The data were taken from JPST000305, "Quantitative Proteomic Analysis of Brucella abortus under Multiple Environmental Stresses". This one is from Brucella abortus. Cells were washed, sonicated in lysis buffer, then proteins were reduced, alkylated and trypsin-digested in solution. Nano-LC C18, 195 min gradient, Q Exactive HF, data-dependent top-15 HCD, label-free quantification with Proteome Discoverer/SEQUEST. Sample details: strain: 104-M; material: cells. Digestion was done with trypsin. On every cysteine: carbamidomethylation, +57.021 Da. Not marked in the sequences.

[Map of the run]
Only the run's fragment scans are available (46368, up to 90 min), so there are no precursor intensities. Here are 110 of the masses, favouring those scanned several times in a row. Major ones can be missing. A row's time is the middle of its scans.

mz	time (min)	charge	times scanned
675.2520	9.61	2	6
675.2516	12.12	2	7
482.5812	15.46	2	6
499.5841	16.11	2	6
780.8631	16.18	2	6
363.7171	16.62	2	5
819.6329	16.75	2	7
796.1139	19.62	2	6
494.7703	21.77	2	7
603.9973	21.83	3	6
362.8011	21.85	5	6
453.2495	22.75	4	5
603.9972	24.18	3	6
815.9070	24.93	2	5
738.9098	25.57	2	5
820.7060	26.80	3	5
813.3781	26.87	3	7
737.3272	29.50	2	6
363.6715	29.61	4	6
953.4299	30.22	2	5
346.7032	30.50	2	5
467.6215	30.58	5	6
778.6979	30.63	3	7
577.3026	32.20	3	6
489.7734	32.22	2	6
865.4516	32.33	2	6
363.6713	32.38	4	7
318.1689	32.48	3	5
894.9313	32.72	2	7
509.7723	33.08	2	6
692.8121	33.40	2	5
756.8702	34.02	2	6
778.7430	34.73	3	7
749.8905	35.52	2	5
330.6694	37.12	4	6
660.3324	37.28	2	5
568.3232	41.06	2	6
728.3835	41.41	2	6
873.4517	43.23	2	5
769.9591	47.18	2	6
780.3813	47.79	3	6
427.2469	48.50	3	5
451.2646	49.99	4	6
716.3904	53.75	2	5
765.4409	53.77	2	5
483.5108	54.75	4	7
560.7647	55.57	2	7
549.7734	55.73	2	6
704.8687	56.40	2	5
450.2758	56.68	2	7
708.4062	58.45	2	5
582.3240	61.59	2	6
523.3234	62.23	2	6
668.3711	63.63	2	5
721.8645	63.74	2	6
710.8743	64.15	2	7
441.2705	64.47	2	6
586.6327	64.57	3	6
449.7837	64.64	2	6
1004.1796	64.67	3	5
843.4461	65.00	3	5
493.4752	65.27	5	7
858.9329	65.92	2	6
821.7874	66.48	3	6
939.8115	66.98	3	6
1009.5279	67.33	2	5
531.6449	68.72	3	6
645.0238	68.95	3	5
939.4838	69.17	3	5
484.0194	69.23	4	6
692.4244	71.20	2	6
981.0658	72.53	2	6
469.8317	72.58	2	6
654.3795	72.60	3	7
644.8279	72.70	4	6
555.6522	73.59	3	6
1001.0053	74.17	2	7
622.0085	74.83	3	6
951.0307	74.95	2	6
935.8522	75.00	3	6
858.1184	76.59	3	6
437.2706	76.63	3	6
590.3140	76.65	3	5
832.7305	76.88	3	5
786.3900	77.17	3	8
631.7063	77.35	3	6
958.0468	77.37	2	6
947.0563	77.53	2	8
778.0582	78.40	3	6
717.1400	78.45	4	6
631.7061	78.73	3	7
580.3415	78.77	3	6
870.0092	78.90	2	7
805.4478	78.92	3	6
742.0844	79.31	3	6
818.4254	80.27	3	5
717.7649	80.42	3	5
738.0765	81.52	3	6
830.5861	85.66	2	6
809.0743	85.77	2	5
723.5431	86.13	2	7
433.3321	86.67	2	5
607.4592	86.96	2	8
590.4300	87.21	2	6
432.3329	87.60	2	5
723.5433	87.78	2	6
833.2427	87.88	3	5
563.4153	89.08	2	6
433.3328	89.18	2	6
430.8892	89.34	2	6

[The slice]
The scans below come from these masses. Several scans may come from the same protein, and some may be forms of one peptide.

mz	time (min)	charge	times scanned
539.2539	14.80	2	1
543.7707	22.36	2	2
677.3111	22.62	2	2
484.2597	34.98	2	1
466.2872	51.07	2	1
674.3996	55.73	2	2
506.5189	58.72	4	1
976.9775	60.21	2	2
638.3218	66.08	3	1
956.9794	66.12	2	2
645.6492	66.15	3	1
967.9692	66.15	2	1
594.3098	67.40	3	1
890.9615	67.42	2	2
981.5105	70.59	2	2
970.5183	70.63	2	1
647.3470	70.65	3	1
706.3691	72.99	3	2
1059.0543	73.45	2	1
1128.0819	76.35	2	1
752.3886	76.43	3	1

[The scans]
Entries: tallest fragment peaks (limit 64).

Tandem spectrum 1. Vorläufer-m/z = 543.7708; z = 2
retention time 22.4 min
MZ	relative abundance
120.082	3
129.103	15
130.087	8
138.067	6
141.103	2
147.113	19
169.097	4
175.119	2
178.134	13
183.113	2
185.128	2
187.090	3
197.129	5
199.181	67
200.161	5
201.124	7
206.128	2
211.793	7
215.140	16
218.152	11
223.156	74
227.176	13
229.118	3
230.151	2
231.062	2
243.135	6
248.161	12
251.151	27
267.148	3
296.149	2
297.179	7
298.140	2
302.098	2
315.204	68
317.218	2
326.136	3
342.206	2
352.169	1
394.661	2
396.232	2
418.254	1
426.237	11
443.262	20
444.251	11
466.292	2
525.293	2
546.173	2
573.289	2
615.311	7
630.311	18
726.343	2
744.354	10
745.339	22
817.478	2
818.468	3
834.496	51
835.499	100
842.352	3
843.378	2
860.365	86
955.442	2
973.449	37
Best candidate: ILDDGEEPAK
Match probability: 0.99
Source protein: Hypothetical glycine betaine/L-proline ABC transporter, periplasmic glycine betaine-binding protein (BruAb1_1566, Q57BU2)
Fragment annotation: 860.365 is y8; 315.204 is y3; 199.181 is a2; 973.449 is y9; 745.339 is y7; 147.113 is y1; 630.311 is y6; 129.103 is y1-H2O; 227.176 is b2; 218.152 is y2; 426.237 is y4-H2O; 444.251 is y4; 130.087 is y1-NH3; 201.124 is y2-NH3; 169.097 is int PA; 229.118 is int LD; 842.352 is y8-H2O; 302.098 is int DGE; 955.442 is y9-H2O; 573.289 is y5; 141.103 is int PA-CO; 298.140 is int EPA; 231.062 is int DD; 342.206 is b3

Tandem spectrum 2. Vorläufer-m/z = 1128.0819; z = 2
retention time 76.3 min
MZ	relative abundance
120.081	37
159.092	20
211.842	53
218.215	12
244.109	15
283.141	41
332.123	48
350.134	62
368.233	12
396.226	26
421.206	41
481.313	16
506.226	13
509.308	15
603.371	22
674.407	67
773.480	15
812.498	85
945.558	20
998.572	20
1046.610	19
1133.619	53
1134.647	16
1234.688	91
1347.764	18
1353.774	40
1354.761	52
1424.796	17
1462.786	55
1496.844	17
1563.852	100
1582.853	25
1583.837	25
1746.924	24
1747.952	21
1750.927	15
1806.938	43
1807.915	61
Best candidate: FSDVGWTDITSTTAVATEILK
Match probability: 0.99
Source protein: Hypothetical glycine betaine/L-proline ABC transporter, periplasmic glycine betaine-binding protein (BruAb1_1566, Q57BU2)
Fragment annotation: 1563.852 is y15; 1234.688 is y12; 674.407 is y6; 350.134 is b3; 1462.786 is y14; 1133.619 is y11; 332.123 is b3-H2O; 1806.938 is y17; 120.081 is F immonium; 603.371 is y5; 945.558 is y9; 159.092 is W immonium; 1046.610 is y10; 1347.764 is y13; 244.109 is int GW; 773.480 is y7; 506.226 is b5
Apparently also in the isolation window: LPGGAIYSAAGANLWPAATAILR/2 at m/z 1127.62, with 396.226 is b5; 509.308 is b6; 812.498 is y8; 998.572 is y9; 1424.796 is y14

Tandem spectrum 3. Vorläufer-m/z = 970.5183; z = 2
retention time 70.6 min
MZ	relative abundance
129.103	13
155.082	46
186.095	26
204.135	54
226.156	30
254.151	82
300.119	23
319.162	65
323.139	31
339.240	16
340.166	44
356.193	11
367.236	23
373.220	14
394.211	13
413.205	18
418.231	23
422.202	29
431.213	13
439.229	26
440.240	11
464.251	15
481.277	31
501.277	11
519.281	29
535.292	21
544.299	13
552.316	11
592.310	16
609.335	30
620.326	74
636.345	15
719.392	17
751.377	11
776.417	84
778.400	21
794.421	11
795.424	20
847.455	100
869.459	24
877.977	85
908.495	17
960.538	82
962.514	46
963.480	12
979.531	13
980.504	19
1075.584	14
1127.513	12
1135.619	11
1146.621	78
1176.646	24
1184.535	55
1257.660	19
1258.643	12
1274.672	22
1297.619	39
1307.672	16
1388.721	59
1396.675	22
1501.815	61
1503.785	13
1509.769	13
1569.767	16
Best candidate: ANPGVLNQWLAGVTTVDGK
Match probability: 0.99
Source protein: Hypothetical glycine betaine/L-proline ABC transporter, periplasmic glycine betaine-binding protein (BruAb1_1566, Q57BU2)
Fragment annotation: 847.455 is y9; 877.977 is y17^2+; 776.417 is y8; 254.151 is int PGV; 960.538 is y10; 1146.621 is y11; 620.326 is y6; 319.162 is y3; 1501.815 is y14; 1388.721 is y13; 204.135 is y2; 155.082 is int PG; 340.166 is b4; 323.139 is b4-NH3; 481.277 is int PGVLN; 609.335 is int PGVLNQ; 519.281 is y5; 422.202 is b5-NH3; 439.229 is b5; 869.459 is y17-NH3^2+; 418.231 is y4; 367.236 is int PGVL; 1274.672 is y12; 535.292 is b6-NH3; 980.504 is b9; 1257.660 is y12-NH3; 719.392 is y7; 129.103 is y1-H2O; 794.421 is b8; 552.316 is b6; 356.193 is int LNQ
Apparently also in the isolation window: SADVDFMTIGQYLQPTR/2 at m/z 971.48, with 373.220 is y3; 501.277 is y4; 962.514 is y8; 1176.646 is y10; 1307.672 is y11; 1569.767 is y13

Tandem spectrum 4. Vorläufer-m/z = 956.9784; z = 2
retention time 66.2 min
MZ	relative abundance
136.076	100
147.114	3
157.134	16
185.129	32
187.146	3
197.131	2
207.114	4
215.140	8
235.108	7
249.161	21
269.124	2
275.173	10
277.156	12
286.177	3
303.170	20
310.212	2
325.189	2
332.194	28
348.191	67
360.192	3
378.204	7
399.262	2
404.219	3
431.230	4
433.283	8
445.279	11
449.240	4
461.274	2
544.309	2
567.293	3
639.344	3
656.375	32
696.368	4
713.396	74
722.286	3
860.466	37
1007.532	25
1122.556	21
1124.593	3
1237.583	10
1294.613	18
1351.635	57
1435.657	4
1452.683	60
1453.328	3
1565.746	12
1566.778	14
Best candidate: IAYLTGGDDFFGPNLGGAK
Match probability: 0.99
Source protein: Hypothetical glycine betaine/L-proline ABC transporter, periplasmic glycine betaine-binding protein (BruAb1_1566, Q57BU2)
Fragment annotation: 136.076 is Y immonium; 713.396 is y8; 348.191 is b3; 1452.683 is y15; 1351.635 is y14; 860.466 is y9; 185.129 is b2; 656.375 is y7; 332.194 is y4; 1007.532 is y10; 1122.556 is y11; 249.161 is int YL-CO; 1294.613 is y13; 157.134 is a2; 1565.746 is y16; 277.156 is int YL; 445.279 is y5; 1237.583 is y12; 275.173 is y3; 433.283 is a4; 215.140 is int LT; 378.204 is int YLT; 235.108 is int AY; 696.368 is y8-NH3; 449.240 is int AYLT; 1435.657 is y15-NH3; 207.114 is int AY-CO; 639.344 is y7-NH3; 360.192 is int YLT-H2O; 187.146 is int LT-CO; 147.114 is y1; 325.189 is int PNL; 544.309 is b5-H2O; 461.274 is b4; 197.131 is int LT-H2O; 269.124 is int GPN

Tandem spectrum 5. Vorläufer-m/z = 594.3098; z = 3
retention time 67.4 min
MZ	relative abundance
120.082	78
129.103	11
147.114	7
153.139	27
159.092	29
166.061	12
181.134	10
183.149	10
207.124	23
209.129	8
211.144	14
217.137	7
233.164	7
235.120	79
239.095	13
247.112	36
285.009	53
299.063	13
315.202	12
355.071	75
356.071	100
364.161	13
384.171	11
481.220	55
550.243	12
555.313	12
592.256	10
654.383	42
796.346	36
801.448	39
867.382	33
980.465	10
Best candidate: SKEPIVFLAWEPHPM
Match probability: 0.99
Source protein: Hypothetical glycine betaine/L-proline ABC transporter, periplasmic glycine betaine-binding protein (BruAb1_1566, Q57BU2)
Fragment annotation: 235.120 is int PH; 120.082 is F immonium; 481.220 is y4; 654.383 is b6; 801.448 is b7; 247.112 is y2; 796.346 is y6; 867.382 is y7; 159.092 is W immonium; 207.124 is int PH-CO; 211.144 is int PI; 364.161 is int EPH; 550.243 is int WEPH; 555.313 is b5; 384.171 is y3; 183.149 is int PI-CO; 592.256 is y5-H2O; 980.465 is y8

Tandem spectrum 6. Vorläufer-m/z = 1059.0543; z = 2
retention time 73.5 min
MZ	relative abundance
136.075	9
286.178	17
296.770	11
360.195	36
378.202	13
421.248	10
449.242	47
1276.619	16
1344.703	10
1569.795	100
Best candidate: YTLAVPQFVFDEGLKDFK
Match probability: 0.60
Source protein: Hypothetical glycine betaine/L-proline ABC transporter, periplasmic glycine betaine-binding protein (BruAb1_1566, Q57BU2), if the peptide is right
Fragment annotation: 1569.795 is y13; 449.242 is b4; 360.195 is b3-H2O; 286.178 is int TLA; 378.202 is b3; 1344.703 is y11; 136.075 is Y immonium

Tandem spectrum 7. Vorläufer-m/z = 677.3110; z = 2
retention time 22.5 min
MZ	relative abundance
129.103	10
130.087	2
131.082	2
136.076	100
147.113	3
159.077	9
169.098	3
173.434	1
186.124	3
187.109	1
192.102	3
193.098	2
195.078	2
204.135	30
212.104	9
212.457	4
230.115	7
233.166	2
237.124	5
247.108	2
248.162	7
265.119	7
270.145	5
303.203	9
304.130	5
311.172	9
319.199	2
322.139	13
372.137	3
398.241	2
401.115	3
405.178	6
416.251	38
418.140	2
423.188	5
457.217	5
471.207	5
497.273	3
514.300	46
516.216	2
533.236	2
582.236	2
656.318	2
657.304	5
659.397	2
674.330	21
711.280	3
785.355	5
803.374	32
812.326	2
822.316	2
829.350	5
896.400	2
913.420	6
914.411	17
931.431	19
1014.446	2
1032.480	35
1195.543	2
Best candidate: TGYTQECPNVGK
Match probability: 0.99
Source protein: Hypothetical glycine betaine/L-proline ABC transporter, periplasmic glycine betaine-binding protein (BruAb1_1566, Q57BU2)
Fragment annotation: 136.076 is Y immonium; 514.300 is y5; 1032.480 is y9; 803.374 is y7; 204.135 is y2; 674.330 is y6; 931.431 is y8; 914.411 is y8-NH3; 322.139 is b3; 129.103 is y1-H2O; 311.172 is int PNV; 212.104 is int PN; 303.203 is y3; 159.077 is b2; 265.119 is int YT; 230.115 is int TQ; 913.420 is y8-H2O; 405.178 is b4-H2O; 457.217 is y8-H2O^2+; 785.355 is y7-H2O; 304.130 is b3-H2O; 657.304 is y6-NH3; 237.124 is int YT-CO; 423.188 is b4; 186.124 is y2-H2O; 147.113 is y1; 497.273 is y5-NH3; 372.137 is int CPN; 1195.543 is y10; 247.108 is int YT-H2O; 822.316 is b7-H2O; 130.087 is y1-NH3; 418.140 is int QEC; 131.082 is a2; 533.236 is b5-H2O; 187.109 is y2-NH3

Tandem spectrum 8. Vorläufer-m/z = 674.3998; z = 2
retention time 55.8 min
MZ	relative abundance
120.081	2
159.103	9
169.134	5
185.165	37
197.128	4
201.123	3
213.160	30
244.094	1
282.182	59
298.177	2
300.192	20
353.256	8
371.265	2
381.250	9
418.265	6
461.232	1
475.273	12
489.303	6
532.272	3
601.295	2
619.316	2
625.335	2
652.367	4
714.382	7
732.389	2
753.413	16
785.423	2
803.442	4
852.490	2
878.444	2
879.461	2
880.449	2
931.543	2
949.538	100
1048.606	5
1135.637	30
Best candidate: VLSVPVTYASLAK
Match probability: 0.99
Source protein: Hypothetical glycine betaine/L-proline ABC transporter, periplasmic glycine betaine-binding protein (BruAb1_1566, Q57BU2)
Fragment annotation: 949.538 is y9; 282.182 is b3-H2O; 185.165 is a2; 213.160 is b2; 1135.637 is y11; 300.192 is b3; 753.413 is y7; 475.273 is y9^2+; 381.250 is b4-H2O; 418.265 is y4; 489.303 is y5; 1048.606 is y10; 169.134 is int VP-CO; 197.128 is int VP; 652.367 is y6; 201.123 is y2-NH3; 298.177 is int PVT; 852.490 is y8

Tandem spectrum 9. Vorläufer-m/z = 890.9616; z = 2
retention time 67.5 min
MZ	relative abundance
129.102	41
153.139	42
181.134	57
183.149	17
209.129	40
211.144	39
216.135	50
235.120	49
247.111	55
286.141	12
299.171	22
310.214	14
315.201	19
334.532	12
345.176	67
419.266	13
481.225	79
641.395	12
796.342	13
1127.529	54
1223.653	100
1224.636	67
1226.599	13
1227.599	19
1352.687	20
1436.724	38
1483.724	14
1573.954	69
The same neutral mass as scan 5, in a different charge state and at about the same time. The peaks in common include scan 5's y2, y4 and y6.
Best candidate: SKEPIVFLAWEPHPM
Match probability: 0.99
Source protein: Hypothetical glycine betaine/L-proline ABC transporter, periplasmic glycine betaine-binding protein (BruAb1_1566, Q57BU2)
Fragment annotation: 481.225 is y4; 345.176 is b3; 247.111 is y2; 1127.529 is y9; 216.135 is b2; 1436.724 is y12; 1227.599 is y10 isotope; 310.214 is int PIV; 1226.599 is y10; 796.342 is y6

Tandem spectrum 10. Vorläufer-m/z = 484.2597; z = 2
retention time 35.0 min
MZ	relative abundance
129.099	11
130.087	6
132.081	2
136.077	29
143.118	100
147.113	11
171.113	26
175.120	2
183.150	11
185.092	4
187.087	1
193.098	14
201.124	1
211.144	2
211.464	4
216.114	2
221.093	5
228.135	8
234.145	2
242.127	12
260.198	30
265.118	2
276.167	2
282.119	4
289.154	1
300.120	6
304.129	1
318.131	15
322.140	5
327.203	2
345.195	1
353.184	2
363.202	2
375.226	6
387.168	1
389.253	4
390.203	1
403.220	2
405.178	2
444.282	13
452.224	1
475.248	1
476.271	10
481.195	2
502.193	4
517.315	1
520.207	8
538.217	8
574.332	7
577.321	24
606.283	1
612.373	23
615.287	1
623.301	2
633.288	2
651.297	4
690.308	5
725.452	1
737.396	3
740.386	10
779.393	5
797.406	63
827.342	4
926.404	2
Best candidate: GLGYTTDIK
Match probability: 0.99
Source protein: Hypothetical glycine betaine/L-proline ABC transporter, periplasmic glycine betaine-binding protein (BruAb1_1566, Q57BU2)
Fragment annotation: 143.118 is a2; 797.406 is y7; 260.198 is y2; 136.077 is Y immonium; 171.113 is b2; 577.321 is y5; 318.131 is int TTD; 193.098 is int GY-CO; 147.113 is y1; 476.271 is y4; 740.386 is y6; 228.135 is b3; 130.087 is y1-NH3; 300.120 is int TTD-H2O; 375.226 is y3; 322.140 is int GYT; 221.093 is int GY; 690.308 is b7-H2O; 779.393 is y7-H2O; 481.195 is int YTTD; 265.118 is int YT; 304.129 is int GYT-H2O; 390.203 is y7-H2O^2+
Apparently also in the isolation window: EQIESQYGQITR/3 at m/z 484.58, with 175.120 is y1; 276.167 is y2; 389.253 is y3; 517.315 is y4; 574.332 is y5; 737.396 is y6

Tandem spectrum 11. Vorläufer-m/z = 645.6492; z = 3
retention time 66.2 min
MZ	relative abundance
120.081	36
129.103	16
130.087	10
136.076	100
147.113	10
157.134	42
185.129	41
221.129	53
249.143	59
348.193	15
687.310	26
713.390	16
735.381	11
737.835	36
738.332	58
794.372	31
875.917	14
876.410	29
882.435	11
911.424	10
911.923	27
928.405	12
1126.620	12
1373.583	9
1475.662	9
Best candidate: IAYLTGGDDFFGPNLGGAK with a sodium ion in place of a proton (+21.982 Da); the site is not settled
Match probability: 0.40
Source protein: Hypothetical glycine betaine/L-proline ABC transporter, periplasmic glycine betaine-binding protein (BruAb1_1566, Q57BU2), if the peptide is right
Fragment annotation: 136.076 is Y immonium; 738.332 is y15^2+ isotope; 157.134 is a2; 185.129 is b2; 737.835 is y15^2+; 120.081 is F immonium; 794.372 is y16^2+; 687.310 is y14^2+; 713.390 is y8; 129.103 is y1-H2O; 348.193 is b3; 875.917 is y17^2+; 928.405 is b9; 911.424 is y18^2+; 147.113 is y1; 130.087 is y1-NH3

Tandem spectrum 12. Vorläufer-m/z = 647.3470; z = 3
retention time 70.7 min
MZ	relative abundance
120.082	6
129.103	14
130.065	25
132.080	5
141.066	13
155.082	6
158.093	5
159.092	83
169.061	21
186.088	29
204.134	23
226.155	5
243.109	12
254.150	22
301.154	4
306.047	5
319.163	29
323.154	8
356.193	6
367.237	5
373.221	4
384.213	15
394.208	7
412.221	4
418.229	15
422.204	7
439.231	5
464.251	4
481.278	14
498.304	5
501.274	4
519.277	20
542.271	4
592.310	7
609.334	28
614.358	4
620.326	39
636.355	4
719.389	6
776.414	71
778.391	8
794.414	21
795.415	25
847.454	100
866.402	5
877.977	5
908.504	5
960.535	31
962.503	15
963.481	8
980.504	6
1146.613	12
The same neutral mass as scan 3, in a different charge state and at about the same time. Recurring here: that scan's y5, y6, y7, y8, y9, y10, y11 and y17^2+.
Best candidate: ANPGVLNQWLAGVTTVDGK
Match probability: 0.99
Source protein: Hypothetical glycine betaine/L-proline ABC transporter, periplasmic glycine betaine-binding protein (BruAb1_1566, Q57BU2)
Fragment annotation: 847.454 is y9; 159.092 is W immonium; 776.414 is y8; 620.326 is y6; 960.535 is y10; 186.088 is b2; 319.163 is y3; 609.334 is int PGVLNQ; 204.134 is y2; 254.150 is int PGV; 169.061 is b2-NH3; 794.414 is b8; 519.277 is y5; 418.229 is y4; 481.278 is int PGVLN; 129.103 is y1-H2O; 243.109 is int NQ; 1146.613 is y11; 963.481 is b9-NH3; 422.204 is b5-NH3; 155.082 is int PG; 719.389 is y7; 356.193 is int LNQ; 980.504 is b9; 367.237 is int PGVL; 877.977 is y17^2+; 158.093 is a2; 439.231 is b5; 542.271 is int LNQW; 501.274 is y5-H2O; 301.154 is y3-H2O

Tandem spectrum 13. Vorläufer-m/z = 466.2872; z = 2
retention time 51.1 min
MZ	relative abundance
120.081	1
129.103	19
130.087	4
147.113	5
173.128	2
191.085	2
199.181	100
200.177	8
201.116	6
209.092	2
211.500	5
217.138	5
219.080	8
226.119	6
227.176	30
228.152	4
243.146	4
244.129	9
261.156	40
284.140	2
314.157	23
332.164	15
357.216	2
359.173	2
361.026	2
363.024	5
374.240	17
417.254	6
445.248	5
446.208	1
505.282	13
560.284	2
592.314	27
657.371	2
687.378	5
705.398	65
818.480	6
Best candidate: LILSMINK
Match probability: 0.99
Source protein: Hypothetical glycine betaine/L-proline ABC transporter, periplasmic glycine betaine-binding protein (BruAb1_1566, Q57BU2)
Fragment annotation: 199.181 is a2; 705.398 is y6; 261.156 is y2; 227.176 is b2; 592.314 is y5; 129.103 is y1-H2O; 374.240 is y3; 332.164 is int LSM; 505.282 is y4; 244.129 is y2-NH3; 219.080 is int SM; 818.480 is y7; 147.113 is y1; 445.248 is int ILSM; 243.146 is y2-H2O; 130.087 is y1-NH3; 191.085 is int SM-CO; 359.173 is int MIN; 357.216 is y3-NH3; 446.208 is int SMIN

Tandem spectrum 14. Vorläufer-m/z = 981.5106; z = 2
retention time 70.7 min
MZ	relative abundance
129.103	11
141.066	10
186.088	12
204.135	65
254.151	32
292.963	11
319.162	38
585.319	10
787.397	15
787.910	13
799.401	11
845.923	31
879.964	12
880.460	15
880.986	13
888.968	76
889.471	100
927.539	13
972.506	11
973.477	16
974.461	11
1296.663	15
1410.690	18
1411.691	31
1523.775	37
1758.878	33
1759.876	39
Best candidate: ANPGVLNQWLAGVTTVDGK with a sodium ion in place of a proton (+21.982 Da); the site is not settled
Match probability: 0.40
Source protein: Hypothetical glycine betaine/L-proline ABC transporter, periplasmic glycine betaine-binding protein (BruAb1_1566, Q57BU2), if the peptide is right
Fragment annotation: 889.471 is y17^2+ isotope; 888.968 is y17^2+; 204.135 is y2; 1759.876 is b17 isotope; 1523.775 is y14; 1758.878 is b17; 254.151 is int PGV; 1410.690 is y13; 880.460 is y17-NH3^2+; 1296.663 is y12; 879.964 is y17-H2O^2+; 186.088 is b2; 972.506 is precursor-H2O^2+; 129.103 is y1-H2O

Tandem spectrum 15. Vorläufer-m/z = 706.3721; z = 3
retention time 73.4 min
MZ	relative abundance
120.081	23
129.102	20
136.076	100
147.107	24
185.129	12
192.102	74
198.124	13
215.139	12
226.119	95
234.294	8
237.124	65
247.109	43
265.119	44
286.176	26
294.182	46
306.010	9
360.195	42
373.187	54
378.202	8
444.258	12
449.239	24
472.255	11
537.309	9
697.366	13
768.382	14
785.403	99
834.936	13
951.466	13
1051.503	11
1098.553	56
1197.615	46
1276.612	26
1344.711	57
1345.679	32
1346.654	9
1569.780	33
Best candidate: YTLAVPQFVFDEGLKDFK
Match probability: 0.99
Source protein: Hypothetical glycine betaine/L-proline ABC transporter, periplasmic glycine betaine-binding protein (BruAb1_1566, Q57BU2)
Fragment annotation: 136.076 is Y immonium; 785.403 is y13^2+; 226.119 is int PQ; 237.124 is a2; 1098.553 is y9; 373.187 is int PQF; 1197.615 is y10; 294.182 is y2; 265.119 is b2; 247.109 is b2-H2O; 360.195 is b3-H2O; 1569.780 is y13; 286.176 is int TLA; 449.239 is b4; 120.081 is F immonium; 129.102 is y1-H2O; 198.124 is int PQ-CO; 834.936 is y14^2+; 185.129 is int LA; 215.139 is int TL; 472.255 is int VPQF; 537.309 is y4; 378.202 is b3

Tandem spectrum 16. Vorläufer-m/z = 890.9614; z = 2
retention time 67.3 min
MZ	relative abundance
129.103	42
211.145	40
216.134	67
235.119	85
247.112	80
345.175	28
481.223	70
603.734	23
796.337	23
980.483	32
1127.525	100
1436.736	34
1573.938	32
Same precursor as scan 9 and at about the same time. The peaks in common include scan 9's b2, b3, y2, y4, y6, y9 and y12.
Best candidate: SKEPIVFLAWEPHPM
Match probability: 0.99
Source protein: Hypothetical glycine betaine/L-proline ABC transporter, periplasmic glycine betaine-binding protein (BruAb1_1566, Q57BU2)
Fragment annotation: 1127.525 is y9; 235.119 is int PH; 247.112 is y2; 481.223 is y4; 216.134 is b2; 211.145 is int PI; 1436.736 is y12; 980.483 is y8; 345.175 is b3; 796.337 is y6

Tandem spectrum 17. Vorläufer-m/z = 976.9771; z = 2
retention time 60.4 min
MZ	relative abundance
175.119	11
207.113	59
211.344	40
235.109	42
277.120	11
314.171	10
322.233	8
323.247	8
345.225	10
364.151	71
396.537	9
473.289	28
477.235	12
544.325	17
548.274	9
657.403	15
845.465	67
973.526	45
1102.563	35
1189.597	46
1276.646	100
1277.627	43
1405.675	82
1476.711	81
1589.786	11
Best candidate: SFELAESSEQGMLAQVAR
Match probability: 0.99
Source protein: Hypothetical glycine betaine/L-proline ABC transporter, periplasmic glycine betaine-binding protein (BruAb1_1566, Q57BU2)
Fragment annotation: 1276.646 is y12; 1405.675 is y13; 1476.711 is y14; 364.151 is b3; 845.465 is y8; 207.113 is a2; 1189.597 is y11; 973.526 is y9; 235.109 is b2; 1102.563 is y10; 473.289 is y4; 544.325 is y5; 657.403 is y6; 477.235 is b4; 1589.786 is y15; 175.119 is y1; 277.120 is int FE; 314.171 is int ELA; 345.225 is y3; 548.274 is b5

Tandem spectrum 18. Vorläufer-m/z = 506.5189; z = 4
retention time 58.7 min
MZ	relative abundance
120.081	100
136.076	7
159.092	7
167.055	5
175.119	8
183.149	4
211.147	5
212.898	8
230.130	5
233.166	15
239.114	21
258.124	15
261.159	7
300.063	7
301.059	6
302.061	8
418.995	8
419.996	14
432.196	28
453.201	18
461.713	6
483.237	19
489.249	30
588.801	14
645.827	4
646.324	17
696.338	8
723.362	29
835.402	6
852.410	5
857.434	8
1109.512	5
Relative to scan 5, this peptide measures about 242.14 Da heavier. Moved by the same mass: scan 5's y2 to 489.249 (y4 here), y4 to 723.362 (y6 here), y7 to 1109.512 (y9 here).
Best candidate: SKEPIVFLAWEPHPMNK
Match probability: 0.90
Source protein: Hypothetical glycine betaine/L-proline ABC transporter, periplasmic glycine betaine-binding protein (BruAb1_1566, Q57BU2)
Fragment annotation: 120.081 is F immonium; 489.249 is y4; 723.362 is y6; 258.124 is int AW; 261.159 is y2; 159.092 is W immonium; 230.130 is int AW-CO; 211.147 is int PI; 1109.512 is y9; 852.410 is y7; 183.149 is int PI-CO

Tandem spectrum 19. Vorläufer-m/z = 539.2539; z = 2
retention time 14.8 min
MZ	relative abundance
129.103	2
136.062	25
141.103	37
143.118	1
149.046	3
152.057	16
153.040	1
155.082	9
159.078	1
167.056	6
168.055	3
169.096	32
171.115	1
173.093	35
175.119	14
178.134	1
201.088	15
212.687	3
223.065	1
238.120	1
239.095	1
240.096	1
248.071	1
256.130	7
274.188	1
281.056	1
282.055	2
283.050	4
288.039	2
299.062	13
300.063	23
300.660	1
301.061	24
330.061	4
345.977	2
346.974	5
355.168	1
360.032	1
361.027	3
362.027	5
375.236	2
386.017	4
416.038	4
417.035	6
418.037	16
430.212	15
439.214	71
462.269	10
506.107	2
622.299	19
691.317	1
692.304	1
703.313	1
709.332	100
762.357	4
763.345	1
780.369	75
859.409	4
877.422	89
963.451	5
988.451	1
Best candidate: AEPASCSTVR
Match probability: 0.99
Source protein: Hypothetical glycine betaine/L-proline ABC transporter, periplasmic glycine betaine-binding protein (BruAb1_1566, Q57BU2)
Fragment annotation: 709.332 is y6; 877.422 is y8; 780.369 is y7; 439.214 is y8^2+; 141.103 is int PA-CO; 173.093 is a2; 169.096 is int PA; 622.299 is y5; 201.088 is b2; 430.212 is y8-H2O^2+; 175.119 is y1; 462.269 is y4; 256.130 is int PAS; 859.409 is y8-H2O; 762.357 is y7-H2O; 375.236 is y3; 274.188 is y2; 763.345 is y7-NH3; 692.304 is y6-NH3; 248.071 is int SC; 691.317 is y6-H2O; 988.451 is y9-H2O; 159.078 is int AS; 238.120 is int PAS-H2O; 355.168 is y6^2+

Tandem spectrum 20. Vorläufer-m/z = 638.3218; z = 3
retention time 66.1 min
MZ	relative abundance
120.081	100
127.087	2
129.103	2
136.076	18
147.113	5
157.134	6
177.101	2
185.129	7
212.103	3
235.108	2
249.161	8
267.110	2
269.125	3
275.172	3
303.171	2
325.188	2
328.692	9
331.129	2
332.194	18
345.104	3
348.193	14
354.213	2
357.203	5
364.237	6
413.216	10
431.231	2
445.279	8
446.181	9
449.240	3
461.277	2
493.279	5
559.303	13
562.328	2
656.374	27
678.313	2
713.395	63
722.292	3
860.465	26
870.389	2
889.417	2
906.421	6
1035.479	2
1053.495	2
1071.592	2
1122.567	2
Same neutral mass as scan 4, at another charge and at about the same time. The peaks in common include scan 4's y1, y3, y4, y5, y7, y8, y9 and y11.
Best candidate: IAYLTGGDDFFGPNLGGAK
Match probability: 0.99
Source protein: Hypothetical glycine betaine/L-proline ABC transporter, periplasmic glycine betaine-binding protein (BruAb1_1566, Q57BU2)
Fragment annotation: 120.081 is F immonium; 713.395 is y8; 656.374 is y7; 860.465 is y9; 136.076 is Y immonium; 332.194 is y4; 348.193 is b3; 328.692 is y7^2+; 445.279 is y5; 185.129 is b2; 906.421 is b9; 157.134 is a2; 357.203 is y8^2+; 147.113 is y1; 212.103 is int PN; 345.104 is int GGDD; 449.240 is int AYLT; 275.172 is y3; 269.125 is int GPN; 129.103 is y1-H2O; 235.108 is int AY; 461.277 is b4; 331.129 is int TGGD; 1122.567 is y11; 562.328 is b5; 1053.495 is b10; 325.188 is int PNL; 1035.479 is b10-H2O

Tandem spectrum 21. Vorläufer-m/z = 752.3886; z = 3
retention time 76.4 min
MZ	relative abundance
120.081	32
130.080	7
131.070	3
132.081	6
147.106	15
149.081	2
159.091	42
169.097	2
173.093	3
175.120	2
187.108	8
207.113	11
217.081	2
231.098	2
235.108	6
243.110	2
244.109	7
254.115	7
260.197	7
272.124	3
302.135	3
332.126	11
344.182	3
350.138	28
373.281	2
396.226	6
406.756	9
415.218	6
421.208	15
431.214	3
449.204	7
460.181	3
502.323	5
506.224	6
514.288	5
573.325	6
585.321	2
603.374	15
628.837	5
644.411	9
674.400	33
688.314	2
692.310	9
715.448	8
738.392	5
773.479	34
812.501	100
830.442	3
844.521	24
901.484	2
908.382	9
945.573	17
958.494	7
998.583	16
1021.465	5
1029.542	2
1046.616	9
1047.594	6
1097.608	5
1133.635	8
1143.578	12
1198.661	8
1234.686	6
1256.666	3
Same neutral mass as scan 2, in a different charge state and at about the same time. Recurring here: that scan's b5, y5, y6, y7, y9, y10, y11 and y12.
Best candidate: FSDVGWTDITSTTAVATEILK
Match probability: 0.99
Source protein: Hypothetical glycine betaine/L-proline ABC transporter, periplasmic glycine betaine-binding protein (BruAb1_1566, Q57BU2)
Fragment annotation: 159.091 is W immonium; 773.479 is y7; 674.400 is y6; 120.081 is F immonium; 350.138 is b3; 844.521 is y8; 945.573 is y9; 603.374 is y5; 421.208 is a4; 332.126 is b3-H2O; 207.113 is a2; 692.310 is b6; 908.382 is b8; 1046.616 is y10; 1133.635 is y11; 244.109 is int GW; 449.204 is b4; 260.197 is y2; 235.108 is b2; 506.224 is b5; 1234.686 is y12; 415.218 is int ATEI; 502.323 is y4; 1021.465 is b9; 173.093 is int TA; 302.135 is int SDV; 344.182 is int TEI; 460.181 is int GWTD; 431.214 is int TDIT; 272.124 is int DVG; 231.098 is int TE; 217.081 is int TD; 373.281 is y3
Apparently also in the isolation window: LPGGAIYSAAGANLWPAATAILR/3 at m/z 752.09, with 175.120 is y1; 396.226 is b5; 644.411 is y6; 715.448 is y7; 812.501 is y8; 830.442 is b9; 901.484 is b10; 998.583 is y9; 1029.542 is b12; 1143.578 is b13; 1256.666 is b14

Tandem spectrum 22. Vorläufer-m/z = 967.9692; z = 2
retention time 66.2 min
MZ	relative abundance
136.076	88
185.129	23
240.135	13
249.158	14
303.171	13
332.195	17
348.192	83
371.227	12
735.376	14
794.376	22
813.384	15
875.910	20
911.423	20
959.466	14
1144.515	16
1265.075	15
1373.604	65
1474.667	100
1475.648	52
Best candidate: IAYLTGGDDFFGPNLGGAK + a sodium ion in place of a proton (+21.982 Da) (site open)
Match probability: 0.40
Source protein: Hypothetical glycine betaine/L-proline ABC transporter, periplasmic glycine betaine-binding protein (BruAb1_1566, Q57BU2), if the peptide is right
Fragment annotation: 1474.667 is y15; 136.076 is Y immonium; 348.192 is b3; 1373.604 is y14; 185.129 is b2; 794.376 is y16^2+; 875.910 is y17^2+; 911.423 is y18^2+; 332.195 is y4; 813.384 is b8; 959.466 is precursor-NH3^2+

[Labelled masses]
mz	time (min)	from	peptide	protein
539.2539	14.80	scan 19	AEPASCSTVR	Hypothetical glycine betaine/L-proline ABC transporter, periplasmic glycine betaine-binding protein (Q57BU2)
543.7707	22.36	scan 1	ILDDGEEPAK	Hypothetical glycine betaine/L-proline ABC transporter, periplasmic glycine betaine-binding protein (Q57BU2)
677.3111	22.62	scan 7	TGYTQECPNVGK	Hypothetical glycine betaine/L-proline ABC transporter, periplasmic glycine betaine-binding protein (Q57BU2)
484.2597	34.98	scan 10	GLGYTTDIK	Hypothetical glycine betaine/L-proline ABC transporter, periplasmic glycine betaine-binding protein (Q57BU2)
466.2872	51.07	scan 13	LILSMINK	Hypothetical glycine betaine/L-proline ABC transporter, periplasmic glycine betaine-binding protein (Q57BU2)
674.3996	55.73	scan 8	VLSVPVTYASLAK	Hypothetical glycine betaine/L-proline ABC transporter, periplasmic glycine betaine-binding protein (Q57BU2)
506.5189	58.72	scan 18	SKEPIVFLAWEPHPMNK	Hypothetical glycine betaine/L-proline ABC transporter, periplasmic glycine betaine-binding protein (Q57BU2)
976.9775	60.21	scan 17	SFELAESSEQGMLAQVAR	Hypothetical glycine betaine/L-proline ABC transporter, periplasmic glycine betaine-binding protein (Q57BU2)
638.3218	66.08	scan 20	IAYLTGGDDFFGPNLGGAK	Hypothetical glycine betaine/L-proline ABC transporter, periplasmic glycine betaine-binding protein (Q57BU2)
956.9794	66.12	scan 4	IAYLTGGDDFFGPNLGGAK	Hypothetical glycine betaine/L-proline ABC transporter, periplasmic glycine betaine-binding protein (Q57BU2)
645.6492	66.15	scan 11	IAYLTGGDDFFGPNLGGAK with a sodium ion in place of a proton (+21.982 Da) (unlocalised) (only a guess)	Hypothetical glycine betaine/L-proline ABC transporter, periplasmic glycine betaine-binding protein (Q57BU2), if the peptide is right
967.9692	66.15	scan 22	IAYLTGGDDFFGPNLGGAK plus a sodium ion in place of a proton (+21.982 Da), site not determined (only a guess)	Hypothetical glycine betaine/L-proline ABC transporter, periplasmic glycine betaine-binding protein (Q57BU2), if the peptide is right
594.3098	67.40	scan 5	SKEPIVFLAWEPHPM	Hypothetical glycine betaine/L-proline ABC transporter, periplasmic glycine betaine-binding protein (Q57BU2)
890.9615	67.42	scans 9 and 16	SKEPIVFLAWEPHPM	Hypothetical glycine betaine/L-proline ABC transporter, periplasmic glycine betaine-binding protein (Q57BU2)
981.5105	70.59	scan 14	ANPGVLNQWLAGVTTVDGK with a sodium ion in place of a proton (+21.982 Da) (unlocalised) (only a guess)	Hypothetical glycine betaine/L-proline ABC transporter, periplasmic glycine betaine-binding protein (Q57BU2), if the peptide is right
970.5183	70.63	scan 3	ANPGVLNQWLAGVTTVDGK	Hypothetical glycine betaine/L-proline ABC transporter, periplasmic glycine betaine-binding protein (Q57BU2)
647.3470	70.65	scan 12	ANPGVLNQWLAGVTTVDGK	Hypothetical glycine betaine/L-proline ABC transporter, periplasmic glycine betaine-binding protein (Q57BU2)
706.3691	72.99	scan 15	YTLAVPQFVFDEGLKDFK	Hypothetical glycine betaine/L-proline ABC transporter, periplasmic glycine betaine-binding protein (Q57BU2)
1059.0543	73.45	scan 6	YTLAVPQFVFDEGLKDFK (uncertain)	Hypothetical glycine betaine/L-proline ABC transporter, periplasmic glycine betaine-binding protein (Q57BU2), if the peptide is right
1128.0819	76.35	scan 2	FSDVGWTDITSTTAVATEILK	Hypothetical glycine betaine/L-proline ABC transporter, periplasmic glycine betaine-binding protein (Q57BU2)
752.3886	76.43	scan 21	FSDVGWTDITSTTAVATEILK	Hypothetical glycine betaine/L-proline ABC transporter, periplasmic glycine betaine-binding protein (Q57BU2)

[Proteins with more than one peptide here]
- Scans 1, 2, 3, 4, 5, 7, 8, 9, 10, 12, 13, 15, 16, 17, 18, 19, 20 and 21: 13 peptides of Hypothetical glycine betaine/L-proline ABC transporter, periplasmic glycine betaine-binding protein (BruAb1_1566, Q57BU2). These scans cover residues 32-84, 123-140, 165-172, 179-196, 200-216, 220-238, 245-256, 275-284 and 292-310 of its 322 residues. Scans 6, 11, 14 and 22 may belong here too.